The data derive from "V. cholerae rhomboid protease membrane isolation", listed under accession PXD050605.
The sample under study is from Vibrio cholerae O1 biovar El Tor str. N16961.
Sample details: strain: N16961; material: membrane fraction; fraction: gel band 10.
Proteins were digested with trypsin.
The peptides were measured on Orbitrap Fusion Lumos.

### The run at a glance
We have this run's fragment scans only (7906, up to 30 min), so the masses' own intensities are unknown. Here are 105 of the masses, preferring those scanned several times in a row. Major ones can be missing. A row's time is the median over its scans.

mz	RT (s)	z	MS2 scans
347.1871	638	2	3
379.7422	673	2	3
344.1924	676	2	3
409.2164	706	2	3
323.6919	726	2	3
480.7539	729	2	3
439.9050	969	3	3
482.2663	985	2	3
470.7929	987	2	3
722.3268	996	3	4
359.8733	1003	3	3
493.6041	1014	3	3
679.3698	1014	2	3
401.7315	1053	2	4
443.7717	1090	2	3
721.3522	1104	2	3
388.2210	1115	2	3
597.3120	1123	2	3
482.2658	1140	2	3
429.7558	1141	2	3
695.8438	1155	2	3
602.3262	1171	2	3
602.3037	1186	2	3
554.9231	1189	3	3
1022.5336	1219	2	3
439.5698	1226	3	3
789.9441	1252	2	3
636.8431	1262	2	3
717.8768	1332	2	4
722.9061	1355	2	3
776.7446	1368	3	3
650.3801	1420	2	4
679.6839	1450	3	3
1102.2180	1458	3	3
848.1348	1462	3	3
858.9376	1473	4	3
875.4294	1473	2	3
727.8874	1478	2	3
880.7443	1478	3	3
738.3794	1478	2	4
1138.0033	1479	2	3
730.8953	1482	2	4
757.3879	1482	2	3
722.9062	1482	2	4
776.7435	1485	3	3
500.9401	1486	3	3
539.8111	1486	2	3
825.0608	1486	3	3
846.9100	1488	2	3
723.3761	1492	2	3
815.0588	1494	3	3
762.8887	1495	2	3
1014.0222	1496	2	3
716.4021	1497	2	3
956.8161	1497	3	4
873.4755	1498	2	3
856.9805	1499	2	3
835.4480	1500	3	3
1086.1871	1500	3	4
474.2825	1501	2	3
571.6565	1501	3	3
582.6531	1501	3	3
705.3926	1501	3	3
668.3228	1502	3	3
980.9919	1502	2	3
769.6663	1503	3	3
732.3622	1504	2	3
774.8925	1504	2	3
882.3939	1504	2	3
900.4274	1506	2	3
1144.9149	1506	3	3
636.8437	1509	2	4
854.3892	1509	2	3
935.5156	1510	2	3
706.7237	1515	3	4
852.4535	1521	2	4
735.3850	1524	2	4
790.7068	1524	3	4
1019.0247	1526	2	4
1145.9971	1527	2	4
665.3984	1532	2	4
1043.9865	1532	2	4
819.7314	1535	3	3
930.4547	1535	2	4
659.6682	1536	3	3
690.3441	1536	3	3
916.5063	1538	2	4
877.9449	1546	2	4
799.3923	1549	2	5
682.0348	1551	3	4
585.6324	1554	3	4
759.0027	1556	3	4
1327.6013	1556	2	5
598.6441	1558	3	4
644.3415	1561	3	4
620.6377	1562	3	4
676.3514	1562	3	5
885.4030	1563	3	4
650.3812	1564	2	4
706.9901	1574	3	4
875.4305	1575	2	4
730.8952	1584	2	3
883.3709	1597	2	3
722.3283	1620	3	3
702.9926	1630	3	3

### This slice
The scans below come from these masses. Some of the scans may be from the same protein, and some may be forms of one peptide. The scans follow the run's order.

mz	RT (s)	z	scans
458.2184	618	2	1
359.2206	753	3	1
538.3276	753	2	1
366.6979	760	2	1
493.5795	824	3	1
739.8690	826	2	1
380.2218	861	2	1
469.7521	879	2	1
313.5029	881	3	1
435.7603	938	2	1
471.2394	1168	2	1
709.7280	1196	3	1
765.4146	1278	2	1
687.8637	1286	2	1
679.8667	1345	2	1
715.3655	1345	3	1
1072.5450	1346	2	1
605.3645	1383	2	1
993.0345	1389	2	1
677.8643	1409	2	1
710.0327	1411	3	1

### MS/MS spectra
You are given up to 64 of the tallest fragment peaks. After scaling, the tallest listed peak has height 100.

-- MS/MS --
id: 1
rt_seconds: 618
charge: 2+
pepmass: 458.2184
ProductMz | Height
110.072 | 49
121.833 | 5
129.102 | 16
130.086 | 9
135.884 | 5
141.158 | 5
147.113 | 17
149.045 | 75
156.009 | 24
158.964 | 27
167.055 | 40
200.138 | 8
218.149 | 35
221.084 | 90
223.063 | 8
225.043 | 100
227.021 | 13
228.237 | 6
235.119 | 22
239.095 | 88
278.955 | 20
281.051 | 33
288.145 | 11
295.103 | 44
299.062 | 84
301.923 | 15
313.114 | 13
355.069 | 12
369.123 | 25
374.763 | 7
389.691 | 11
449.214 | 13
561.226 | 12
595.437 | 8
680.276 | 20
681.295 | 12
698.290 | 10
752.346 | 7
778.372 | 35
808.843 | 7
Fragment ions: 147.113 [y1 +K], 218.149 [y2 +A], 778.372 [y7], 389.691 [y7++], 235.119 [b2 +HP], 698.290 [b6], 129.102 [y1-H2O], 130.086 [y1-NH3], 200.138 [y2-H2O], 288.145 [b3-H2O], 680.276 [b6-H2O], 449.214 [p-H2O++], 561.226 [int. PANYD], 110.072 [immonium H]
Peptide candidates:
1. HPANYDAK [0.98]
Protein: MoxR-related protein (VC_A0175, Q9KMZ1)

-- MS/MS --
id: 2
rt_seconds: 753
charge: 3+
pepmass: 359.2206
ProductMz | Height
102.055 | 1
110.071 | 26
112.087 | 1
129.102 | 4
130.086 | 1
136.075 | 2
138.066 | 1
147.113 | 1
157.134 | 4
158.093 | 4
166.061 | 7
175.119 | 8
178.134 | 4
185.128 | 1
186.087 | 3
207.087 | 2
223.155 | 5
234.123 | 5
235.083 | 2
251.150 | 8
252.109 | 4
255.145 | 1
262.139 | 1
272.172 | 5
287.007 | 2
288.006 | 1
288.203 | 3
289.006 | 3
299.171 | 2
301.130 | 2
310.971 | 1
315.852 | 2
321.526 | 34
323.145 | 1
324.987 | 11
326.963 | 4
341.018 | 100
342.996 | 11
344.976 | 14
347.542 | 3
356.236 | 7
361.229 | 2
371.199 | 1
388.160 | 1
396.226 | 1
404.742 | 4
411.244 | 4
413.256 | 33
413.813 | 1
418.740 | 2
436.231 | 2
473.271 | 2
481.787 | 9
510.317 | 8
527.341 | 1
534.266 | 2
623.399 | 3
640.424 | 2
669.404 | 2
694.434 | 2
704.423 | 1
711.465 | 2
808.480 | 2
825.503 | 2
Fragment ions: 175.119 [y1 +R], 272.172 [y2 +P], 527.341 [y4 +VR], 640.424 [y5 +I], 711.465 [y6 +A], 356.236 [y6++], 825.503 [y7 +N], 413.256 [y7++], 481.787 [y8++ +H], 321.526 [y8+++], 251.150 [b2 +LH], 436.231 [b4 +NA], 158.093 [y1-NH3], 255.145 [y2-NH3], 411.244 [y3-NH3], 510.317 [y4-NH3], 623.399 [y5-NH3], 694.434 [y6-NH3], 808.480 [y7-NH3], 404.742 [y7-NH3++], 473.271 [y8-NH3++], 223.155 [a2], 299.171 [int. NAI], 323.145 [int. HNA], 110.071 [immonium H], 112.087 [immonium R-NH3]
Peptide candidates:
1. LHNAIVRPR [0.99]
Protein: HTH-type transcriptional regulator MalT (malT, Q9KNF3)

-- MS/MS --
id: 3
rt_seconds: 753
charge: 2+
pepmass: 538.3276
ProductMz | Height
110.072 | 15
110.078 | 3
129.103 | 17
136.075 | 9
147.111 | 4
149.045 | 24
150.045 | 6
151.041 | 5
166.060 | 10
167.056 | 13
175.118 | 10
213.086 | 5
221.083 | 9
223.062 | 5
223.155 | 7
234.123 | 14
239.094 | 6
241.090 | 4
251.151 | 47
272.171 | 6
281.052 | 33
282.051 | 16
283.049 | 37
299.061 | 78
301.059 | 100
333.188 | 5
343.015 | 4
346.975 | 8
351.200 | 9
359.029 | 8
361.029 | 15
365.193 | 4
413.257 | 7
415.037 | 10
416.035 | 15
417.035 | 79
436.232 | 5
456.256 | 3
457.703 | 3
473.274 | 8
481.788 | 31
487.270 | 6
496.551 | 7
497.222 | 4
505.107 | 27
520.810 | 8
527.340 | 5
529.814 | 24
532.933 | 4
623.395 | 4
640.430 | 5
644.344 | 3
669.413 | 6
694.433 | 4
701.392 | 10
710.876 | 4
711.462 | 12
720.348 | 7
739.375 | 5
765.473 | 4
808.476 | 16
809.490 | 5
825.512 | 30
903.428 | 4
Same neutral mass as scan 2, at another charge and at about the same time. Shared peaks include scan 2's y1, y2, y4, y5, y6, y7, y7++ and y8++.
Fragment ions: 175.118 [y1 +R], 272.171 [y2 +P], 527.340 [y4 +VR], 640.430 [y5 +I], 711.462 [y6 +A], 825.512 [y7 +N], 413.257 [y7++], 481.788 [y8++ +H], 251.151 [b2 +LH], 365.193 [b3 +N], 436.232 [b4 +A], 623.395 [y5-NH3], 694.433 [y6-NH3], 808.476 [y7-NH3], 473.274 [y8-NH3++], 223.155 [a2], 529.814 [p-NH3++], 110.072 [immonium H]
Peptide candidates:
1. LHNAIVRPR [0.99]
Protein: HTH-type transcriptional regulator MalT (malT, Q9KNF3)

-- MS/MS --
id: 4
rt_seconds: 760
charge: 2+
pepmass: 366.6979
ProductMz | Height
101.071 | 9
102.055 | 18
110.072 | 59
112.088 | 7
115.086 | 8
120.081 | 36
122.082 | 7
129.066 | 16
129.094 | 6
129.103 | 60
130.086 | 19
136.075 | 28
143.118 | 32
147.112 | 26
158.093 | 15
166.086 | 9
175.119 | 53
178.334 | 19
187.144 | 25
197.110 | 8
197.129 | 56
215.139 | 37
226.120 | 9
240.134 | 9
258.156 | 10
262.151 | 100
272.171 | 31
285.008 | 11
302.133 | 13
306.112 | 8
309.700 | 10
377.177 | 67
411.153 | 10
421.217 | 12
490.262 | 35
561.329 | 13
Fragment ions: none
Peptide candidates: not identified

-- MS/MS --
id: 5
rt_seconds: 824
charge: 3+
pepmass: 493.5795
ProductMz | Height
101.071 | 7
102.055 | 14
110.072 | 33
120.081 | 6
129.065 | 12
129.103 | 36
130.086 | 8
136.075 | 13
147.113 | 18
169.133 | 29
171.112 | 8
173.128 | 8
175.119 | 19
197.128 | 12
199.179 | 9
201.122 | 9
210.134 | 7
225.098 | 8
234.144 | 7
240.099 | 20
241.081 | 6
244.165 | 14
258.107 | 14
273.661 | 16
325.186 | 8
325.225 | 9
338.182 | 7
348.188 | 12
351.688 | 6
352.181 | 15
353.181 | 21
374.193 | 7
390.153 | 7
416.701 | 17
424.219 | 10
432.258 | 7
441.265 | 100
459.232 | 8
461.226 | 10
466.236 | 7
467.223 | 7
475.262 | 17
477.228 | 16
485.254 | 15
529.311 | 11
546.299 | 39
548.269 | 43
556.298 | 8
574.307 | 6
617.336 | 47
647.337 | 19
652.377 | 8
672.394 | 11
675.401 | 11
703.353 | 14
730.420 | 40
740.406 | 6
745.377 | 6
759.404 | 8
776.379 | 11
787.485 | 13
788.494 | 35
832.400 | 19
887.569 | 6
Fragment ions: 147.113 [y1 +K], 234.144 [y2 +S], 348.188 [y3 +N], 477.228 [y4 +E], 548.269 [y5 +A], 647.337 [y6 +V], 776.379 [y7 +E], 374.193 [b3 +VHH], 461.226 [b4 +S], 574.307 [b5 +I], 703.353 [b6 +E], 352.181 [b6++], 832.400 [b7 +E], 416.701 [b7++], 466.236 [b8++ +V], 129.103 [y1-H2O], 130.086 [y1-NH3], 556.298 [b5-H2O], 338.182 [int. HSI], 467.223 [int. HSIE], 102.055 [immonium E], 110.072 [immonium H]
Peptide candidates:
1. VHHSIEEVAENSK [0.99]
Protein: Methyl-accepting chemotaxis protein HlyB (hlyB, P15492)

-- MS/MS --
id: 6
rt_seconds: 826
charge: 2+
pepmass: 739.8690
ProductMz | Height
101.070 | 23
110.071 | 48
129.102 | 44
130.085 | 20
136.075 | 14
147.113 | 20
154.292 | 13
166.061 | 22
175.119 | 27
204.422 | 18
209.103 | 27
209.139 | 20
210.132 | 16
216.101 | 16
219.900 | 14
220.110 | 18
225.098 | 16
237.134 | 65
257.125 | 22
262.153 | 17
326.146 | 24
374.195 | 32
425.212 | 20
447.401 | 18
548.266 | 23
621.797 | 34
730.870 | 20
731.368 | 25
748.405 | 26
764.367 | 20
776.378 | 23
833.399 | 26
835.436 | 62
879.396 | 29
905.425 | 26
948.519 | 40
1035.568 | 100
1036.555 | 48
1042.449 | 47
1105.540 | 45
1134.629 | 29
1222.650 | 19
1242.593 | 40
The same neutral mass as scan 5, at another charge and at about the same time. Recurring here: scan 5's b3, y1, y5 and y7.
Fragment ions: 147.113 [y1 +K], 548.266 [y5], 776.378 [y7 +EV], 905.425 [y8 +E], 1105.540 [y10 +SI], 1242.593 [y11 +H], 621.797 [y11++], 237.134 [b2 +VH], 374.195 [b3 +H], 129.102 [y1-H2O], 130.085 [y1-NH3], 209.139 [a2], 110.071 [immonium H]
Peptide candidates:
1. VHHSIEEVAENSK [0.99]
Protein: Methyl-accepting chemotaxis protein HlyB (hlyB, P15492)
Further peaks fit a co-eluting peptide: AGQSVSLSGQRPYK (2+, m/z 739.39): 257.125 [b3], 748.405 [y6], 835.436 [y7], 948.519 [y8], 1134.629 [y10]

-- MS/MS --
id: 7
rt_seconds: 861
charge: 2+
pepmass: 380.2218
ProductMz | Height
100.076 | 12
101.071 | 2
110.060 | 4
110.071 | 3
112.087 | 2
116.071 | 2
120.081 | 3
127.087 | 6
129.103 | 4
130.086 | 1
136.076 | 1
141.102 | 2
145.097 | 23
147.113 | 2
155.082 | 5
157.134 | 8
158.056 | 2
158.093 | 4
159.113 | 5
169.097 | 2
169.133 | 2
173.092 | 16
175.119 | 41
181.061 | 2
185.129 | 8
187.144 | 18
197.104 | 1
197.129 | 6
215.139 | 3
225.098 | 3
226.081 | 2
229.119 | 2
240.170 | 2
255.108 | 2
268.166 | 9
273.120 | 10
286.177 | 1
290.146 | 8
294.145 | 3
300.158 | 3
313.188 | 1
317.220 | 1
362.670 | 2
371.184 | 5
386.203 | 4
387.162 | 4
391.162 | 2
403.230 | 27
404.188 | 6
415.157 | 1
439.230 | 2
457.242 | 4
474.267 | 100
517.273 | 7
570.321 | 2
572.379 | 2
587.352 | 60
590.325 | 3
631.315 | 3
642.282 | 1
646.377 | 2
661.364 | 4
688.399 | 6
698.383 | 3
Fragment ions: 175.119 [y1 +R], 290.146 [y2 +D], 403.230 [y3 +L], 474.267 [y4 +A], 587.352 [y5 +I], 688.399 [y6 +T], 173.092 [b2 +AT], 286.177 [b3 +I], 158.093 [y1-NH3], 273.120 [y2-NH3], 386.203 [y3-NH3], 457.242 [y4-NH3], 570.321 [y5-NH3], 155.082 [b2-H2O], 268.166 [b3-H2O], 145.097 [a2], 157.134 [int. IA-CO], 185.129 [int. IA], 187.144 [int. TI-CO], 197.129 [int. TI-H2O], 215.139 [int. TI], 229.119 [int. LD], 300.158 [int. ALD], 112.087 [immonium R-NH3]
Peptide candidates:
1. ATIALDR [0.99]
Protein: MoxR-related protein (VC_A0175, Q9KMZ1)

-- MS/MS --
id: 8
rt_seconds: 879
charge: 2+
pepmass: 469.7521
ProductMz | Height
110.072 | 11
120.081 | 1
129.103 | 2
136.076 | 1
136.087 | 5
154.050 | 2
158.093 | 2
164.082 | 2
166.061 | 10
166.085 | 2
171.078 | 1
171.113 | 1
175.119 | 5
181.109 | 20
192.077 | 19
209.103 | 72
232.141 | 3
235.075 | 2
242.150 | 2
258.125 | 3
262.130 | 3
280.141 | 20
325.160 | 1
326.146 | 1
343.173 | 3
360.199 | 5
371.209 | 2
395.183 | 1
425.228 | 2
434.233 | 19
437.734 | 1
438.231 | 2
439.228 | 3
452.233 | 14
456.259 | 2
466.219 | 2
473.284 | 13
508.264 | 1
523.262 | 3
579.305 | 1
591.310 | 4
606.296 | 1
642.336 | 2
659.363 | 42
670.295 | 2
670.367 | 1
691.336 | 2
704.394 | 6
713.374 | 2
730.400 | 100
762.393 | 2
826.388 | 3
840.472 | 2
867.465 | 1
Fragment ions: 175.119 [y1 +R], 232.141 [y2 +G], 360.199 [y3 +Q], 473.284 [y4 +L], 659.363 [y5 +W], 730.400 [y6 +A], 867.465 [y7 +H], 434.233 [y7++], 209.103 [b2 +AH], 280.141 [b3 +A], 466.219 [b4 +W], 579.305 [b5 +L], 158.093 [y1-NH3], 343.173 [y3-NH3], 456.259 [y4-NH3], 642.336 [y5-NH3], 713.374 [y6-NH3], 262.130 [b3-H2O], 181.109 [a2], 242.150 [int. LQ], 258.125 [int. AW], 371.209 [int. AWL], 395.183 [int. HAW], 508.264 [int. HAWL], 110.072 [immonium H]
Peptide candidates:
1. AHAWLQGR [0.99]
Protein: MoxR-related protein (VC_A0175, Q9KMZ1)

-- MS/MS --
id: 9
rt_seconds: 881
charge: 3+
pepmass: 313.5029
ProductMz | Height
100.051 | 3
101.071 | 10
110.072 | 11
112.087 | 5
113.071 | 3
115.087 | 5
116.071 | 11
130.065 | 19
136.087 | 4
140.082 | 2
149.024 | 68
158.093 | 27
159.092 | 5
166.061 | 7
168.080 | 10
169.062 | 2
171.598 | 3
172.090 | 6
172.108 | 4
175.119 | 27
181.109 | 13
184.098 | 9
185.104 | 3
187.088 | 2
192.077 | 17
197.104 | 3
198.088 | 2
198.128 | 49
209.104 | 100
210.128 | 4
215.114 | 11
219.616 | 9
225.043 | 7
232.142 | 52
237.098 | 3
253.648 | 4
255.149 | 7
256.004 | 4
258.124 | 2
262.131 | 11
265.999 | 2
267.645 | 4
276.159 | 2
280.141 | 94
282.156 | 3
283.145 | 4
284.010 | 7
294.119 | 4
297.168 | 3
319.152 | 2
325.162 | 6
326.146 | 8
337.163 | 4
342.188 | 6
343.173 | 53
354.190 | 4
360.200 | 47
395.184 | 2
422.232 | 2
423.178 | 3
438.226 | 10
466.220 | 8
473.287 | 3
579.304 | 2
Same neutral mass as scan 8, in a different charge state and at about the same time. The peaks in common include that scan's b2, b3, b4, b5, y1, y2, y3 and y4.
Fragment ions: 175.119 [y1 +R], 232.142 [y2 +G], 360.200 [y3 +Q], 473.287 [y4 +L], 209.104 [b2 +AH], 280.141 [b3 +A], 466.220 [b4 +W], 579.304 [b5 +L], 354.190 [b6++ +Q], 158.093 [y1-NH3], 215.114 [y2-NH3], 342.188 [y3-H2O], 343.173 [y3-NH3], 172.090 [y3-NH3++], 262.131 [b3-H2O], 181.109 [a2], 438.226 [a4], 258.124 [int. AW], 395.184 [int. HAW], 101.071 [immonium Q], 110.072 [immonium H], 112.087 [immonium R-NH3], 159.092 [immonium W]
Peptide candidates:
1. AHAWLQGR [0.99]
Protein: MoxR-related protein (VC_A0175, Q9KMZ1)

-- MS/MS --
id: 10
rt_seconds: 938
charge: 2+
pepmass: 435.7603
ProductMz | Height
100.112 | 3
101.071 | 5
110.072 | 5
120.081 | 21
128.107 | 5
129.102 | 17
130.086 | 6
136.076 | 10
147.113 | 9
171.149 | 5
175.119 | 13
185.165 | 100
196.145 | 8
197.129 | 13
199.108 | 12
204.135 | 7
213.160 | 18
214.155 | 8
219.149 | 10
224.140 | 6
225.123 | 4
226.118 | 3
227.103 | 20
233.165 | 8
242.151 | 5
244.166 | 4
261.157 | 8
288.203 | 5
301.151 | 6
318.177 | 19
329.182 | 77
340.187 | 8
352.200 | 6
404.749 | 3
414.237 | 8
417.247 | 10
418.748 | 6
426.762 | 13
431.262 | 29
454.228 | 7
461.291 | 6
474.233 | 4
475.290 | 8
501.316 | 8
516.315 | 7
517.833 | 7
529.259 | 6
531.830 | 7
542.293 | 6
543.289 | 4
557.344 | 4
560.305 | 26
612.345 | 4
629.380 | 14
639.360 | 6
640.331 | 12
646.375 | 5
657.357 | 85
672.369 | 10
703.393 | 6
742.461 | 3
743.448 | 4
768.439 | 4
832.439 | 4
Fragment ions: 175.119 [y1 +R], 288.203 [y2 +L], 501.316 [y4 +NV], 629.380 [y5 +Q], 742.461 [y6 +L], 242.151 [b2 +QL], 612.345 [y5-NH3], 224.140 [b2-H2O], 225.123 [b2-NH3], 352.200 [b3-H2O], 101.071 [a1], 214.155 [a2], 426.762 [p-H2O++]
Peptide candidates:
1. QLQNVLR [0.90]
Protein: Regulatory protein LuxO (luxO, Q9KT84)

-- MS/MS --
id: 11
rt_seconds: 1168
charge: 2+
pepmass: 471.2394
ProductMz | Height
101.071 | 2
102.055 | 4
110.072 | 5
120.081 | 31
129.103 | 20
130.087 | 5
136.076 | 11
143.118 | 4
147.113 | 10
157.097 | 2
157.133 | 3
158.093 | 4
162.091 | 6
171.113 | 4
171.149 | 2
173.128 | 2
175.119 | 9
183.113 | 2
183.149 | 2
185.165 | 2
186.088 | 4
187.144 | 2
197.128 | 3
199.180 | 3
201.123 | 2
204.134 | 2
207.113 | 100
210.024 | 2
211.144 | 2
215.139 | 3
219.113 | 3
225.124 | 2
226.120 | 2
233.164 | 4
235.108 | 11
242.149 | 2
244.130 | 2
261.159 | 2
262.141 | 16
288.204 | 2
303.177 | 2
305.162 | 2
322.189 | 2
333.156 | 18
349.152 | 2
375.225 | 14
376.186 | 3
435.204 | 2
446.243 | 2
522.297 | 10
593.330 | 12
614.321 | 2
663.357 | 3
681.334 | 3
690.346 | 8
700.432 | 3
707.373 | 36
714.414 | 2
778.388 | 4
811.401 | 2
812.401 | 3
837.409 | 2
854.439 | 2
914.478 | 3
Fragment ions: 147.113 [y1 +K], 262.141 [y2 +D], 375.225 [y3 +I], 522.297 [y4 +F], 593.330 [y5 +A], 707.373 [y6 +N], 854.439 [y7 +F], 235.108 [b2 +SF], 349.152 [b3 +N], 129.103 [y1-H2O], 130.087 [y1-NH3], 244.130 [y2-H2O], 690.346 [y6-NH3], 837.409 [y7-NH3], 207.113 [a2], 158.093 [int. NA-CO], 186.088 [int. NA], 219.113 [int. AF], 233.164 [int. FI-CO], 261.159 [int. FI], 333.156 [int. FNA], 376.186 [int. FID], 446.243 [int. NAFI], 120.081 [immonium F]
Peptide candidates:
1. SFNAFIDK [0.99]
Protein: Methyl-accepting chemotaxis protein HlyB (hlyB, P15492)

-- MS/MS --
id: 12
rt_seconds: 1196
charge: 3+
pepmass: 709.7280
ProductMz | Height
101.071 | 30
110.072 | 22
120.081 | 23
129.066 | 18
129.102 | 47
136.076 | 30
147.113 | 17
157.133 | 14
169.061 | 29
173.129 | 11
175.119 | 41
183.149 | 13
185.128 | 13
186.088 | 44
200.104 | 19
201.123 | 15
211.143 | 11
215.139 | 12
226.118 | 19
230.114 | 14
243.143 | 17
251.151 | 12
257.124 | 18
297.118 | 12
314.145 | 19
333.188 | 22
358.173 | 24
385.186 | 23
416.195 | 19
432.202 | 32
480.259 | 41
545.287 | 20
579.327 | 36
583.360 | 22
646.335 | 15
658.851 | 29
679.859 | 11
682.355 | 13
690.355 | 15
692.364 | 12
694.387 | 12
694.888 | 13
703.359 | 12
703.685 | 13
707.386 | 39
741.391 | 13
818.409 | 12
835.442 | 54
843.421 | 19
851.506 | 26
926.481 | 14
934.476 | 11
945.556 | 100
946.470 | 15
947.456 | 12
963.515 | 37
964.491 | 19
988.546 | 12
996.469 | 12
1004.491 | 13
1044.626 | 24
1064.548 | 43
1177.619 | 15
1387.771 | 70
Fragment ions: 175.119 [y1 +R], 333.188 [y3 +SA], 480.259 [y4 +F], 579.327 [y5 +V], 707.386 [y6 +Q], 835.442 [y7 +Q], 963.515 [y8 +Q], 1064.548 [y9 +T], 1177.619 [y10 +L], 1387.771 [y12 +PL], 694.387 [y12++], 186.088 [b2 +GQ], 314.145 [b3 +Q], 385.186 [b4 +A], 690.355 [y6-NH3], 818.409 [y7-NH3], 946.470 [y8-NH3], 169.061 [b2-NH3], 297.118 [b3-NH3], 157.133 [int. AI-CO], 183.149 [int. PL-CO], 185.128 [int. AI], 200.104 [int. QA], 211.143 [int. PL], 215.139 [int. LT], 230.114 [int. TQ], 243.143 [int. NK], 257.124 [int. QQ], 358.173 [int. TQQ], 101.071 [immonium Q], 120.081 [immonium F], 694.888 [y12++ iso1]
Peptide candidates:
1. GQQAINKPLLTQQQVFSAR [0.99]
Protein: MoxR-related protein (VC_A0175, Q9KMZ1)

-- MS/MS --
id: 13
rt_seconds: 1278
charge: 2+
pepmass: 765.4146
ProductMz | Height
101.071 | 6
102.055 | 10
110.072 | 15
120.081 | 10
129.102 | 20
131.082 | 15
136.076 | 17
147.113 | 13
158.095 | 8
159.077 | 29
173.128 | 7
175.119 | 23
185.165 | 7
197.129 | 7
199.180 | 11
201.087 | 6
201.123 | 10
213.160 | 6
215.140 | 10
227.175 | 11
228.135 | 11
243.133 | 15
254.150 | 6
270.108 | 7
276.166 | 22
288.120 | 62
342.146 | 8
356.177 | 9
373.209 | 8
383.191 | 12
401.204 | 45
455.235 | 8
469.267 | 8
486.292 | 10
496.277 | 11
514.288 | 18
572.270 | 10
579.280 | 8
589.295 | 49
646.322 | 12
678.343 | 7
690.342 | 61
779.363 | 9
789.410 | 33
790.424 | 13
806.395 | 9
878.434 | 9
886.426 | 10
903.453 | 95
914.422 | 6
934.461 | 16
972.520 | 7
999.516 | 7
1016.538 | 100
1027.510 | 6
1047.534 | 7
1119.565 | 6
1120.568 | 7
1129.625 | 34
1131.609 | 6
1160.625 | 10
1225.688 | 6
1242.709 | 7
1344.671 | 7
Fragment ions: 175.119 [y1 +R], 276.166 [y2 +T], 589.295 [y5 +PSE], 690.342 [y6 +T], 789.410 [y7 +V], 903.453 [y8 +N], 1016.538 [y9 +L], 1129.625 [y10 +L], 1242.709 [y11 +L], 159.077 [b2 +SA], 288.120 [b3 +E], 401.204 [b4 +L], 514.288 [b5 +L], 158.095 [y1-NH3], 572.270 [y5-NH3], 886.426 [y8-NH3], 999.516 [y9-NH3], 1225.688 [y11-NH3], 270.108 [b3-H2O], 383.191 [b4-H2O], 496.277 [b5-H2O], 131.082 [a2], 373.209 [a4], 486.292 [a5], 173.128 [int. VT-CO], 199.180 [int. LL-CO], 201.087 [int. AE], 201.123 [int. VT], 215.140 [int. EL-CO], 227.175 [int. LL], 228.135 [int. LN], 243.133 [int. EL], 102.055 [immonium E]
Peptide candidates:
1. SAELLLNVTPSETR [0.99]
Protein: Ribonuclease G (VC_0419, Q9KUU6)

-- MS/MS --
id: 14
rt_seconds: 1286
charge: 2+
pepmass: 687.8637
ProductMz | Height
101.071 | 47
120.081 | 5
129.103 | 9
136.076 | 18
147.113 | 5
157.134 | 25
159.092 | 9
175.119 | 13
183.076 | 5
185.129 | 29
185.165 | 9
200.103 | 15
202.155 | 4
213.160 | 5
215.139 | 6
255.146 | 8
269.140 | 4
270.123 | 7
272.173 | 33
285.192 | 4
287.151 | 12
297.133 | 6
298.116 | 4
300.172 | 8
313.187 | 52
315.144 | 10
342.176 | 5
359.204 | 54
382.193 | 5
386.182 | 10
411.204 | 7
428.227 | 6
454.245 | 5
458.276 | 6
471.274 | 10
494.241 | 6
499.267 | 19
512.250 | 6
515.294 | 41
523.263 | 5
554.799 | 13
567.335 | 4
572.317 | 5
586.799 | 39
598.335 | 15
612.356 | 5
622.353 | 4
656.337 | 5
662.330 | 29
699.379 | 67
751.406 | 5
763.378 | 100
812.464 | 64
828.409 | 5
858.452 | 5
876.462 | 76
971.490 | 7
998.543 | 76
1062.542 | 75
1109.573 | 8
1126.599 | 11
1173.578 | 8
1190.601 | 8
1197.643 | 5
Fragment ions: 175.119 [y1 +R], 272.173 [y2 +P], 359.204 [y3 +S], 458.276 [y4 +V], 515.294 [y5 +G], 662.330 [y6 +M(ox)], 763.378 [y7 +T], 382.193 [y7++], 876.462 [y8 +L], 1062.542 [y9 +W], 1190.601 [y10 +Q], 185.129 [b2 +LA], 313.187 [b3 +Q], 499.267 [b4 +W], 612.356 [b5 +L], 255.146 [y2-NH3], 342.176 [y3-NH3], 598.335 [y6-CH4SO], 699.379 [y7-CH4SO], 812.464 [y8-CH4SO], 858.452 [y8-H2O], 998.543 [y9-CH4SO], 523.263 [y9-NH3++], 1126.599 [y10-CH4SO], 1173.578 [y10-NH3], 586.799 [y10-H2O++], 1197.643 [y11-CH4SO], 157.134 [a2], 285.192 [a3], 471.274 [a4], 200.103 [int. AQ], 215.139 [int. LT], 287.151 [int. QW-CO], 300.172 [int. WL], 315.144 [int. QW], 386.182 [int. AQW], 428.227 [int. QWL], 101.071 [immonium Q], 159.092 [immonium W]
Peptide candidates:
1. LAQWLTM(ox)GVSPR [0.99]
Protein: MoxR-related protein (VC_A0175, Q9KMZ1)

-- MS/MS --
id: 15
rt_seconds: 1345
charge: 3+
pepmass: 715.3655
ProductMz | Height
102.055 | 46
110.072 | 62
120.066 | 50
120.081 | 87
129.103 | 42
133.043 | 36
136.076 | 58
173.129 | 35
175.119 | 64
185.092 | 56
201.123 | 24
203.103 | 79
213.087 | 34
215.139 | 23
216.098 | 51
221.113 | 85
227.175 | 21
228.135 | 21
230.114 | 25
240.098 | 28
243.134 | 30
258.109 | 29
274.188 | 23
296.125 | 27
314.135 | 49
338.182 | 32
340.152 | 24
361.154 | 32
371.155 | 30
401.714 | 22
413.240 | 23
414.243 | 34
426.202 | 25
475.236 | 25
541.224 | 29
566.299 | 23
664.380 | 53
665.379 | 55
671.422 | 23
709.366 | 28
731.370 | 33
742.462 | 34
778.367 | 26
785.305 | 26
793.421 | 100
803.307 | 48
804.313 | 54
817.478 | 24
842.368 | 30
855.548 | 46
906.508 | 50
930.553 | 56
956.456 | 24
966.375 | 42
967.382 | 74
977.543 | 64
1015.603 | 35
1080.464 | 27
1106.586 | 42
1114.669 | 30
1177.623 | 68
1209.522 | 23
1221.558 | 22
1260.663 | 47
Fragment ions: 175.119 [y1 +R], 274.188 [y2 +V], 664.380 [y5 +NYL], 793.421 [y6 +E], 906.508 [y7 +I], 977.543 [y8 +A], 1106.586 [y9 +E], 1177.623 [y10 +A], 731.370 [y12++ +HM(ox)], 258.109 [b2 +QE], 1260.663 [y11-CH4SO], 240.098 [b2-H2O], 340.152 [b3-NH3], 566.299 [b5-H2O], 401.714 [b7-H2O++], 475.236 [b8-H2O++], 1221.558 [b11-NH3], 230.114 [a2], 709.366 [p-H2O+++], 102.055 [immonium E], 110.072 [immonium H], 136.076 [immonium Y]
Peptide candidates:
1. QEVLNVHM(ox)AEAIENYLVR [0.99]
Protein: MoxR-related protein (VC_A0175, Q9KMZ1)

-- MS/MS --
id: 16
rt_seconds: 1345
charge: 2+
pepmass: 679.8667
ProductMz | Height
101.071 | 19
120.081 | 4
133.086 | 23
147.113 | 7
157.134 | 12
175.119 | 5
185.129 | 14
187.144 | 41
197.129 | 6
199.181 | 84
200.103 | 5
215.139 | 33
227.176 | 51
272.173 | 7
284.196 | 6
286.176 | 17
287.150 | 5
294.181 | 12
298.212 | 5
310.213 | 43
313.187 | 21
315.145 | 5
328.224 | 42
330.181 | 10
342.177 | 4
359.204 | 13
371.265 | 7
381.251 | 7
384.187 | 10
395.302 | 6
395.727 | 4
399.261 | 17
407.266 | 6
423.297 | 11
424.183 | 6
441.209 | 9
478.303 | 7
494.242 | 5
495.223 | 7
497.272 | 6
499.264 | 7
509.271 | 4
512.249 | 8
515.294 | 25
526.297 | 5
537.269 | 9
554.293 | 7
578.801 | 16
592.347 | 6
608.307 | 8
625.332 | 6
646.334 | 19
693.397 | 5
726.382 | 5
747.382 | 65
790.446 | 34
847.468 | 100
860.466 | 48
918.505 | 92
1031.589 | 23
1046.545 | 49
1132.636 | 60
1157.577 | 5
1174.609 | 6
Relative to scan 14, the neutral mass is about 15.99 Da lighter. The peaks in common include scan 14's b2, b3, b4, y1, y2, y3 and y5. Shifted by that mass: scan 14's y6 to 646.334, y7 to 747.382, y8 to 860.466, y9 to 1046.545, y10 to 1174.609.
Fragment ions: 175.119 [y1 +R], 272.173 [y2 +P], 359.204 [y3 +S], 515.294 [y5 +GV], 646.334 [y6 +M], 747.382 [y7 +T], 860.466 [y8 +L], 1046.545 [y9 +W], 1174.609 [y10 +Q], 185.129 [b2 +LA], 313.187 [b3 +Q], 499.264 [b4 +W], 342.177 [y3-NH3], 1157.577 [y10-NH3], 578.801 [y10-H2O++], 157.134 [a2], 101.071 [immonium Q]
Peptide candidates:
1. LAQWLTMGVSPR [0.99]
Protein: MoxR-related protein (VC_A0175, Q9KMZ1)

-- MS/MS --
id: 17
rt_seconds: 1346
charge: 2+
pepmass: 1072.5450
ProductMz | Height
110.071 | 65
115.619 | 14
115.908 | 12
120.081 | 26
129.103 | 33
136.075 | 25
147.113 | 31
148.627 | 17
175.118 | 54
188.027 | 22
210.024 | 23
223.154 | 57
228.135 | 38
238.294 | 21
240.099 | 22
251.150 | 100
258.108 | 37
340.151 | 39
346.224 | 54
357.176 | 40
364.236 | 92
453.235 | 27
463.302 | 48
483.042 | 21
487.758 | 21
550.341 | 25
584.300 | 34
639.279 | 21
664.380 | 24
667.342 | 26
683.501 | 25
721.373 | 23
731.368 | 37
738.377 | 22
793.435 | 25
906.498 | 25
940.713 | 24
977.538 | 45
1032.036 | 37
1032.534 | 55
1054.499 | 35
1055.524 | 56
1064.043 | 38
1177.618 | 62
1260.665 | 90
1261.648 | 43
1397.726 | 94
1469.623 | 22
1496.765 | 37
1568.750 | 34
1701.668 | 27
The same neutral mass as scan 15, at another charge and at about the same time. The peaks in common include that scan's b2, y1, y5, y6, y7, y8, y10 and y12++.
Fragment ions: 175.118 [y1 +R], 550.341 [y4 +YLV], 664.380 [y5 +N], 793.435 [y6 +E], 906.498 [y7 +I], 977.538 [y8 +A], 1177.618 [y10 +AE], 731.368 [y12++ +HM(ox)], 258.108 [b2 +QE], 357.176 [b3 +V], 584.300 [b5 +LN], 240.099 [b2-H2O], 340.151 [b3-NH3], 453.235 [b4-NH3], 667.342 [b12-H2O++], 1064.043 [p-NH3++], 110.071 [immonium H], 136.075 [immonium Y]
Peptide candidates:
1. QEVLNVHM(ox)AEAIENYLVR [0.99]
Protein: MoxR-related protein (VC_A0175, Q9KMZ1)

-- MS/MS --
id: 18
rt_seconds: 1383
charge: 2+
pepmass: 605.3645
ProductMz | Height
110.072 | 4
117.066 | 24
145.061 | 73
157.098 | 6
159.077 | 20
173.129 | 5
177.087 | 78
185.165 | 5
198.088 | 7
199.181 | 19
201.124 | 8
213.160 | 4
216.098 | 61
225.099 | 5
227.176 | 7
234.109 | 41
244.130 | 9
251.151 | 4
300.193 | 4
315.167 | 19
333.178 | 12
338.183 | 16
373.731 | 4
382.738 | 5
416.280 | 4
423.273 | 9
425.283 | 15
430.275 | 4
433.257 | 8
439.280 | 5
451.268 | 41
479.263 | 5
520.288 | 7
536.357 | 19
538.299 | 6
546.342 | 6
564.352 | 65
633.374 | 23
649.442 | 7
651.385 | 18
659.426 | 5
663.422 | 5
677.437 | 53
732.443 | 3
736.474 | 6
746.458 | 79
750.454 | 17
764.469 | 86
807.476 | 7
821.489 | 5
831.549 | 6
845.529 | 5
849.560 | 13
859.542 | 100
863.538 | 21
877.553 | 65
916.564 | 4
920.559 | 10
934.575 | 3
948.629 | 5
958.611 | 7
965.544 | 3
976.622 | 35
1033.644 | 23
Fragment ions: 177.087 [y2 +SA], 234.109 [y3 +G], 333.178 [y4 +V], 227.176 [b2 +II], 451.268 [b4 +SH], 564.352 [b5 +L], 677.437 [b6 +L], 764.469 [b7 +S], 382.738 [b7++], 877.553 [b8 +L], 439.280 [b8++], 976.622 [b9 +V], 1033.644 [b10 +G], 159.077 [y2-H2O], 216.098 [y3-H2O], 315.167 [y4-H2O], 965.544 [y10-H2O], 433.257 [b4-H2O], 546.342 [b5-H2O], 659.426 [b6-H2O], 746.458 [b7-H2O], 373.731 [b7-H2O++], 859.542 [b8-H2O], 430.275 [b8-H2O++], 958.611 [b9-H2O], 199.181 [a2], 423.273 [a4], 536.357 [a5], 649.442 [a6], 736.474 [a7], 849.560 [a8], 948.629 [a9], 117.066 [int. GS-CO], 145.061 [int. GS], 157.098 [int. VG], 173.129 [int. IS-CO], 185.165 [int. LV-CO], 201.124 [int. IS], 213.160 [int. LV], 225.099 [int. SH], 244.130 [int. VGS], 251.151 [int. HL], 300.193 [int. SLV], 338.183 [int. ISH], 110.072 [immonium H]
Peptide candidates:
1. IISHLLSLVGSA [0.99]
Protein: MoxR-related protein (VC_A0175, Q9KMZ1)

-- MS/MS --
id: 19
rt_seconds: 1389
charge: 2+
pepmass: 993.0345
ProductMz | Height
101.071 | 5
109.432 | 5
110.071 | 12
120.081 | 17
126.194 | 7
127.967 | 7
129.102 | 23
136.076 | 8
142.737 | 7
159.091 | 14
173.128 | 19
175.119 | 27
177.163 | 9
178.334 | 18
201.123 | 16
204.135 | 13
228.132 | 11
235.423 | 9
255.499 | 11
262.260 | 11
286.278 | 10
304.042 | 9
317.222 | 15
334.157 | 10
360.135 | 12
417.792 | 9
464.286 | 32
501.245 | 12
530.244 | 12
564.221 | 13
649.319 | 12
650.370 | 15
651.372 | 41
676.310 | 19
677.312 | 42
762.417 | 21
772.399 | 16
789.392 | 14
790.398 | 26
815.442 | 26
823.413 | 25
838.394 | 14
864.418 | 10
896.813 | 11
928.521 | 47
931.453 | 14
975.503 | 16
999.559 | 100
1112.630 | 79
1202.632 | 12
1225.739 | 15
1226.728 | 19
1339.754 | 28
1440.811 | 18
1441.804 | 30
Fragment ions: 175.119 [y1 +R], 815.442 [y8], 928.521 [y9 +L], 999.559 [y10 +A], 1112.630 [y11 +L], 1225.739 [y12 +L], 1339.754 [y13 +N], 1440.811 [y14 +T], 201.123 [b2 +SI], 173.128 [a2], 101.071 [immonium Q], 1441.804 [y14 iso1]
Peptide candidates:
1. SISEQTNLLALNAAIEAAR [0.80]
2. SLSEQTNLLALNAAIEAAR [0.15]
The I/L forms fit the peaks equally well.
Protein: Methyl-accepting chemotaxis protein HlyB (hlyB, P15492)

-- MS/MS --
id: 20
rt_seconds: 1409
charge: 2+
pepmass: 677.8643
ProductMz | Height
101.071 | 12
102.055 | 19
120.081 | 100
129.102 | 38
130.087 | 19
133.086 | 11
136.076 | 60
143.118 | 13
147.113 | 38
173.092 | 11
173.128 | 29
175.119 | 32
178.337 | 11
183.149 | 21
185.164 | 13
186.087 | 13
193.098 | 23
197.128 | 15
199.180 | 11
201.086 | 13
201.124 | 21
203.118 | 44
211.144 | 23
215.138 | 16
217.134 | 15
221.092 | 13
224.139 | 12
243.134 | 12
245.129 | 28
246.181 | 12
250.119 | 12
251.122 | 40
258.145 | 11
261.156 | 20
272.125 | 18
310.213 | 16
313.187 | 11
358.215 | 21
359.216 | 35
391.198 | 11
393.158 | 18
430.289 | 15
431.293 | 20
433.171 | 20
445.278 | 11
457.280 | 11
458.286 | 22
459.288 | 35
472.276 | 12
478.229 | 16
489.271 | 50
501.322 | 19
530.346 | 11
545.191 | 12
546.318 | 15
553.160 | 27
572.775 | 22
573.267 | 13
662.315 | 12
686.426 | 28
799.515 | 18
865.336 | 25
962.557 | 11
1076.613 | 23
Fragment ions: 147.113 [y1 +K], 261.156 [y2 +N], 445.278 [y4 +AI], 686.426 [y6 +LQ], 799.515 [y7 +L], 962.557 [y8 +Y], 1076.613 [y9 +N], 393.158 [b3 +FMN], 129.102 [y1-H2O], 130.087 [y1-NH3], 251.122 [a2], 313.187 [int. LQA], 391.198 [int. NYL], 101.071 [immonium Q], 120.081 [immonium F], 136.076 [immonium Y]
Peptide candidates:
1. FMNYLLQAINK [0.99]
Protein: HTH-type transcriptional regulator MalT (malT, Q9KNF3)

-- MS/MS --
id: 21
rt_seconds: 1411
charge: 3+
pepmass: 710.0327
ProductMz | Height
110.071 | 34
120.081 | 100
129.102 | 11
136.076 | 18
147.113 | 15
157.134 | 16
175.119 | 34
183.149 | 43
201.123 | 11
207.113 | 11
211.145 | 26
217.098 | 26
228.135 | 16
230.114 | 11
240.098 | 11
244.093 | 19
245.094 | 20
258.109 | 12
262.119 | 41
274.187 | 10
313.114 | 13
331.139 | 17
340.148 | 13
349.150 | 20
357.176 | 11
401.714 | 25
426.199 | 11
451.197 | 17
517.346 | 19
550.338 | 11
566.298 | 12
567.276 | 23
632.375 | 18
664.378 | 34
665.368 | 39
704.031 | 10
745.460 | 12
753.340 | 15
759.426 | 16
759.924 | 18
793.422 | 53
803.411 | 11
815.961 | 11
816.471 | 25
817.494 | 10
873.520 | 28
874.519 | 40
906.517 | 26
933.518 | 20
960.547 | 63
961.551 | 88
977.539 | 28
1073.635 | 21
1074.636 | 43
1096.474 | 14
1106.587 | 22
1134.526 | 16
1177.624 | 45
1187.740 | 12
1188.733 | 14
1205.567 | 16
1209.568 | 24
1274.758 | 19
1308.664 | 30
Against scan 15, this peptide measures about 16.00 Da lighter. Shared peaks include that scan's b2, y1, y2, y5, y6, y8, y9 and y10.
Fragment ions: 175.119 [y1 +R], 274.187 [y2 +V], 550.338 [y4 +YL], 664.378 [y5 +N], 793.422 [y6 +E], 977.539 [y8 +AI], 1106.587 [y9 +E], 1177.624 [y10 +A], 1308.664 [y11 +M], 258.109 [b2 +QE], 357.176 [b3 +V], 240.098 [b2-H2O], 340.148 [b3-NH3], 566.298 [b5-H2O], 567.276 [b5-NH3], 665.368 [b6-H2O], 803.411 [b7-NH3], 401.714 [b7-H2O++], 1134.526 [b10-NH3], 1205.567 [b11-NH3], 230.114 [a2], 704.031 [p-H2O+++], 110.071 [immonium H], 136.076 [immonium Y]
Peptide candidates:
1. QEVLNVHMAEAIENYLVR [0.99]
Protein: MoxR-related protein (VC_A0175, Q9KMZ1)
Further peaks fit a co-eluting peptide: FNSFINESLLSGAIDTLKR (3+, m/z 709.05): 262.119 [b2], 349.150 [b3], 517.346 [y4], 632.375 [y5], 745.460 [y6], 873.520 [y8], 960.547 [y9], 1073.635 [y10]

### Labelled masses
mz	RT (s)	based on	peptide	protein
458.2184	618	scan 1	HPANYDAK	MoxR-related protein (Q9KMZ1)
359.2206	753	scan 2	LHNAIVRPR	malT
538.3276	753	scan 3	LHNAIVRPR	malT
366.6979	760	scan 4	no label	-
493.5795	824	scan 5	VHHSIEEVAENSK	hlyB
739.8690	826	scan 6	VHHSIEEVAENSK	hlyB
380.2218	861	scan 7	ATIALDR	MoxR-related protein (Q9KMZ1)
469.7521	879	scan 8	AHAWLQGR	MoxR-related protein (Q9KMZ1)
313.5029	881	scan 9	AHAWLQGR	MoxR-related protein (Q9KMZ1)
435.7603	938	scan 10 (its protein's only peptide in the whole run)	QLQNVLR	luxO (rests on one peptide)
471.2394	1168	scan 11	SFNAFIDK	hlyB
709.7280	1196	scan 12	GQQAINKPLLTQQQVFSAR	MoxR-related protein (Q9KMZ1)
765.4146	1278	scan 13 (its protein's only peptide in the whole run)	SAELLLNVTPSETR	Ribonuclease G (Q9KUU6) (rests on one peptide)
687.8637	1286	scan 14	LAQWLTM(ox)GVSPR	MoxR-related protein (Q9KMZ1)
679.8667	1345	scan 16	LAQWLTMGVSPR	MoxR-related protein (Q9KMZ1)
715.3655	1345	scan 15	QEVLNVHM(ox)AEAIENYLVR	MoxR-related protein (Q9KMZ1)
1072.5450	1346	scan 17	QEVLNVHM(ox)AEAIENYLVR	MoxR-related protein (Q9KMZ1)
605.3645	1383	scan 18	IISHLLSLVGSA	MoxR-related protein (Q9KMZ1)
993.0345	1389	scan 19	SISEQTNLLALNAAIEAAR (I or L uncertain)	hlyB
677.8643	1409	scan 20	FMNYLLQAINK	malT
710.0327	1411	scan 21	QEVLNVHMAEAIENYLVR	MoxR-related protein (Q9KMZ1)

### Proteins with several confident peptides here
- Scans 1, 7, 8, 9, 12, 14, 15, 16, 17, 18 and 21: 7 peptides of MoxR-related protein (VC_A0175, Q9KMZ1). These scans cover residues 191-227, 234-260, 264-271 and 307-318 of its 318 residues.
- Scans 2, 3 and 20: 2 peptides of HTH-type transcriptional regulator MalT (malT, Q9KNF3). These scans cover residues 13-21 and 74-84 of its 902 residues.
- Scans 5, 6, 11 and 19: 3 peptides of Methyl-accepting chemotaxis protein HlyB (hlyB, P15492). These scans cover residues 258-278 and 387-405 of its 548 residues.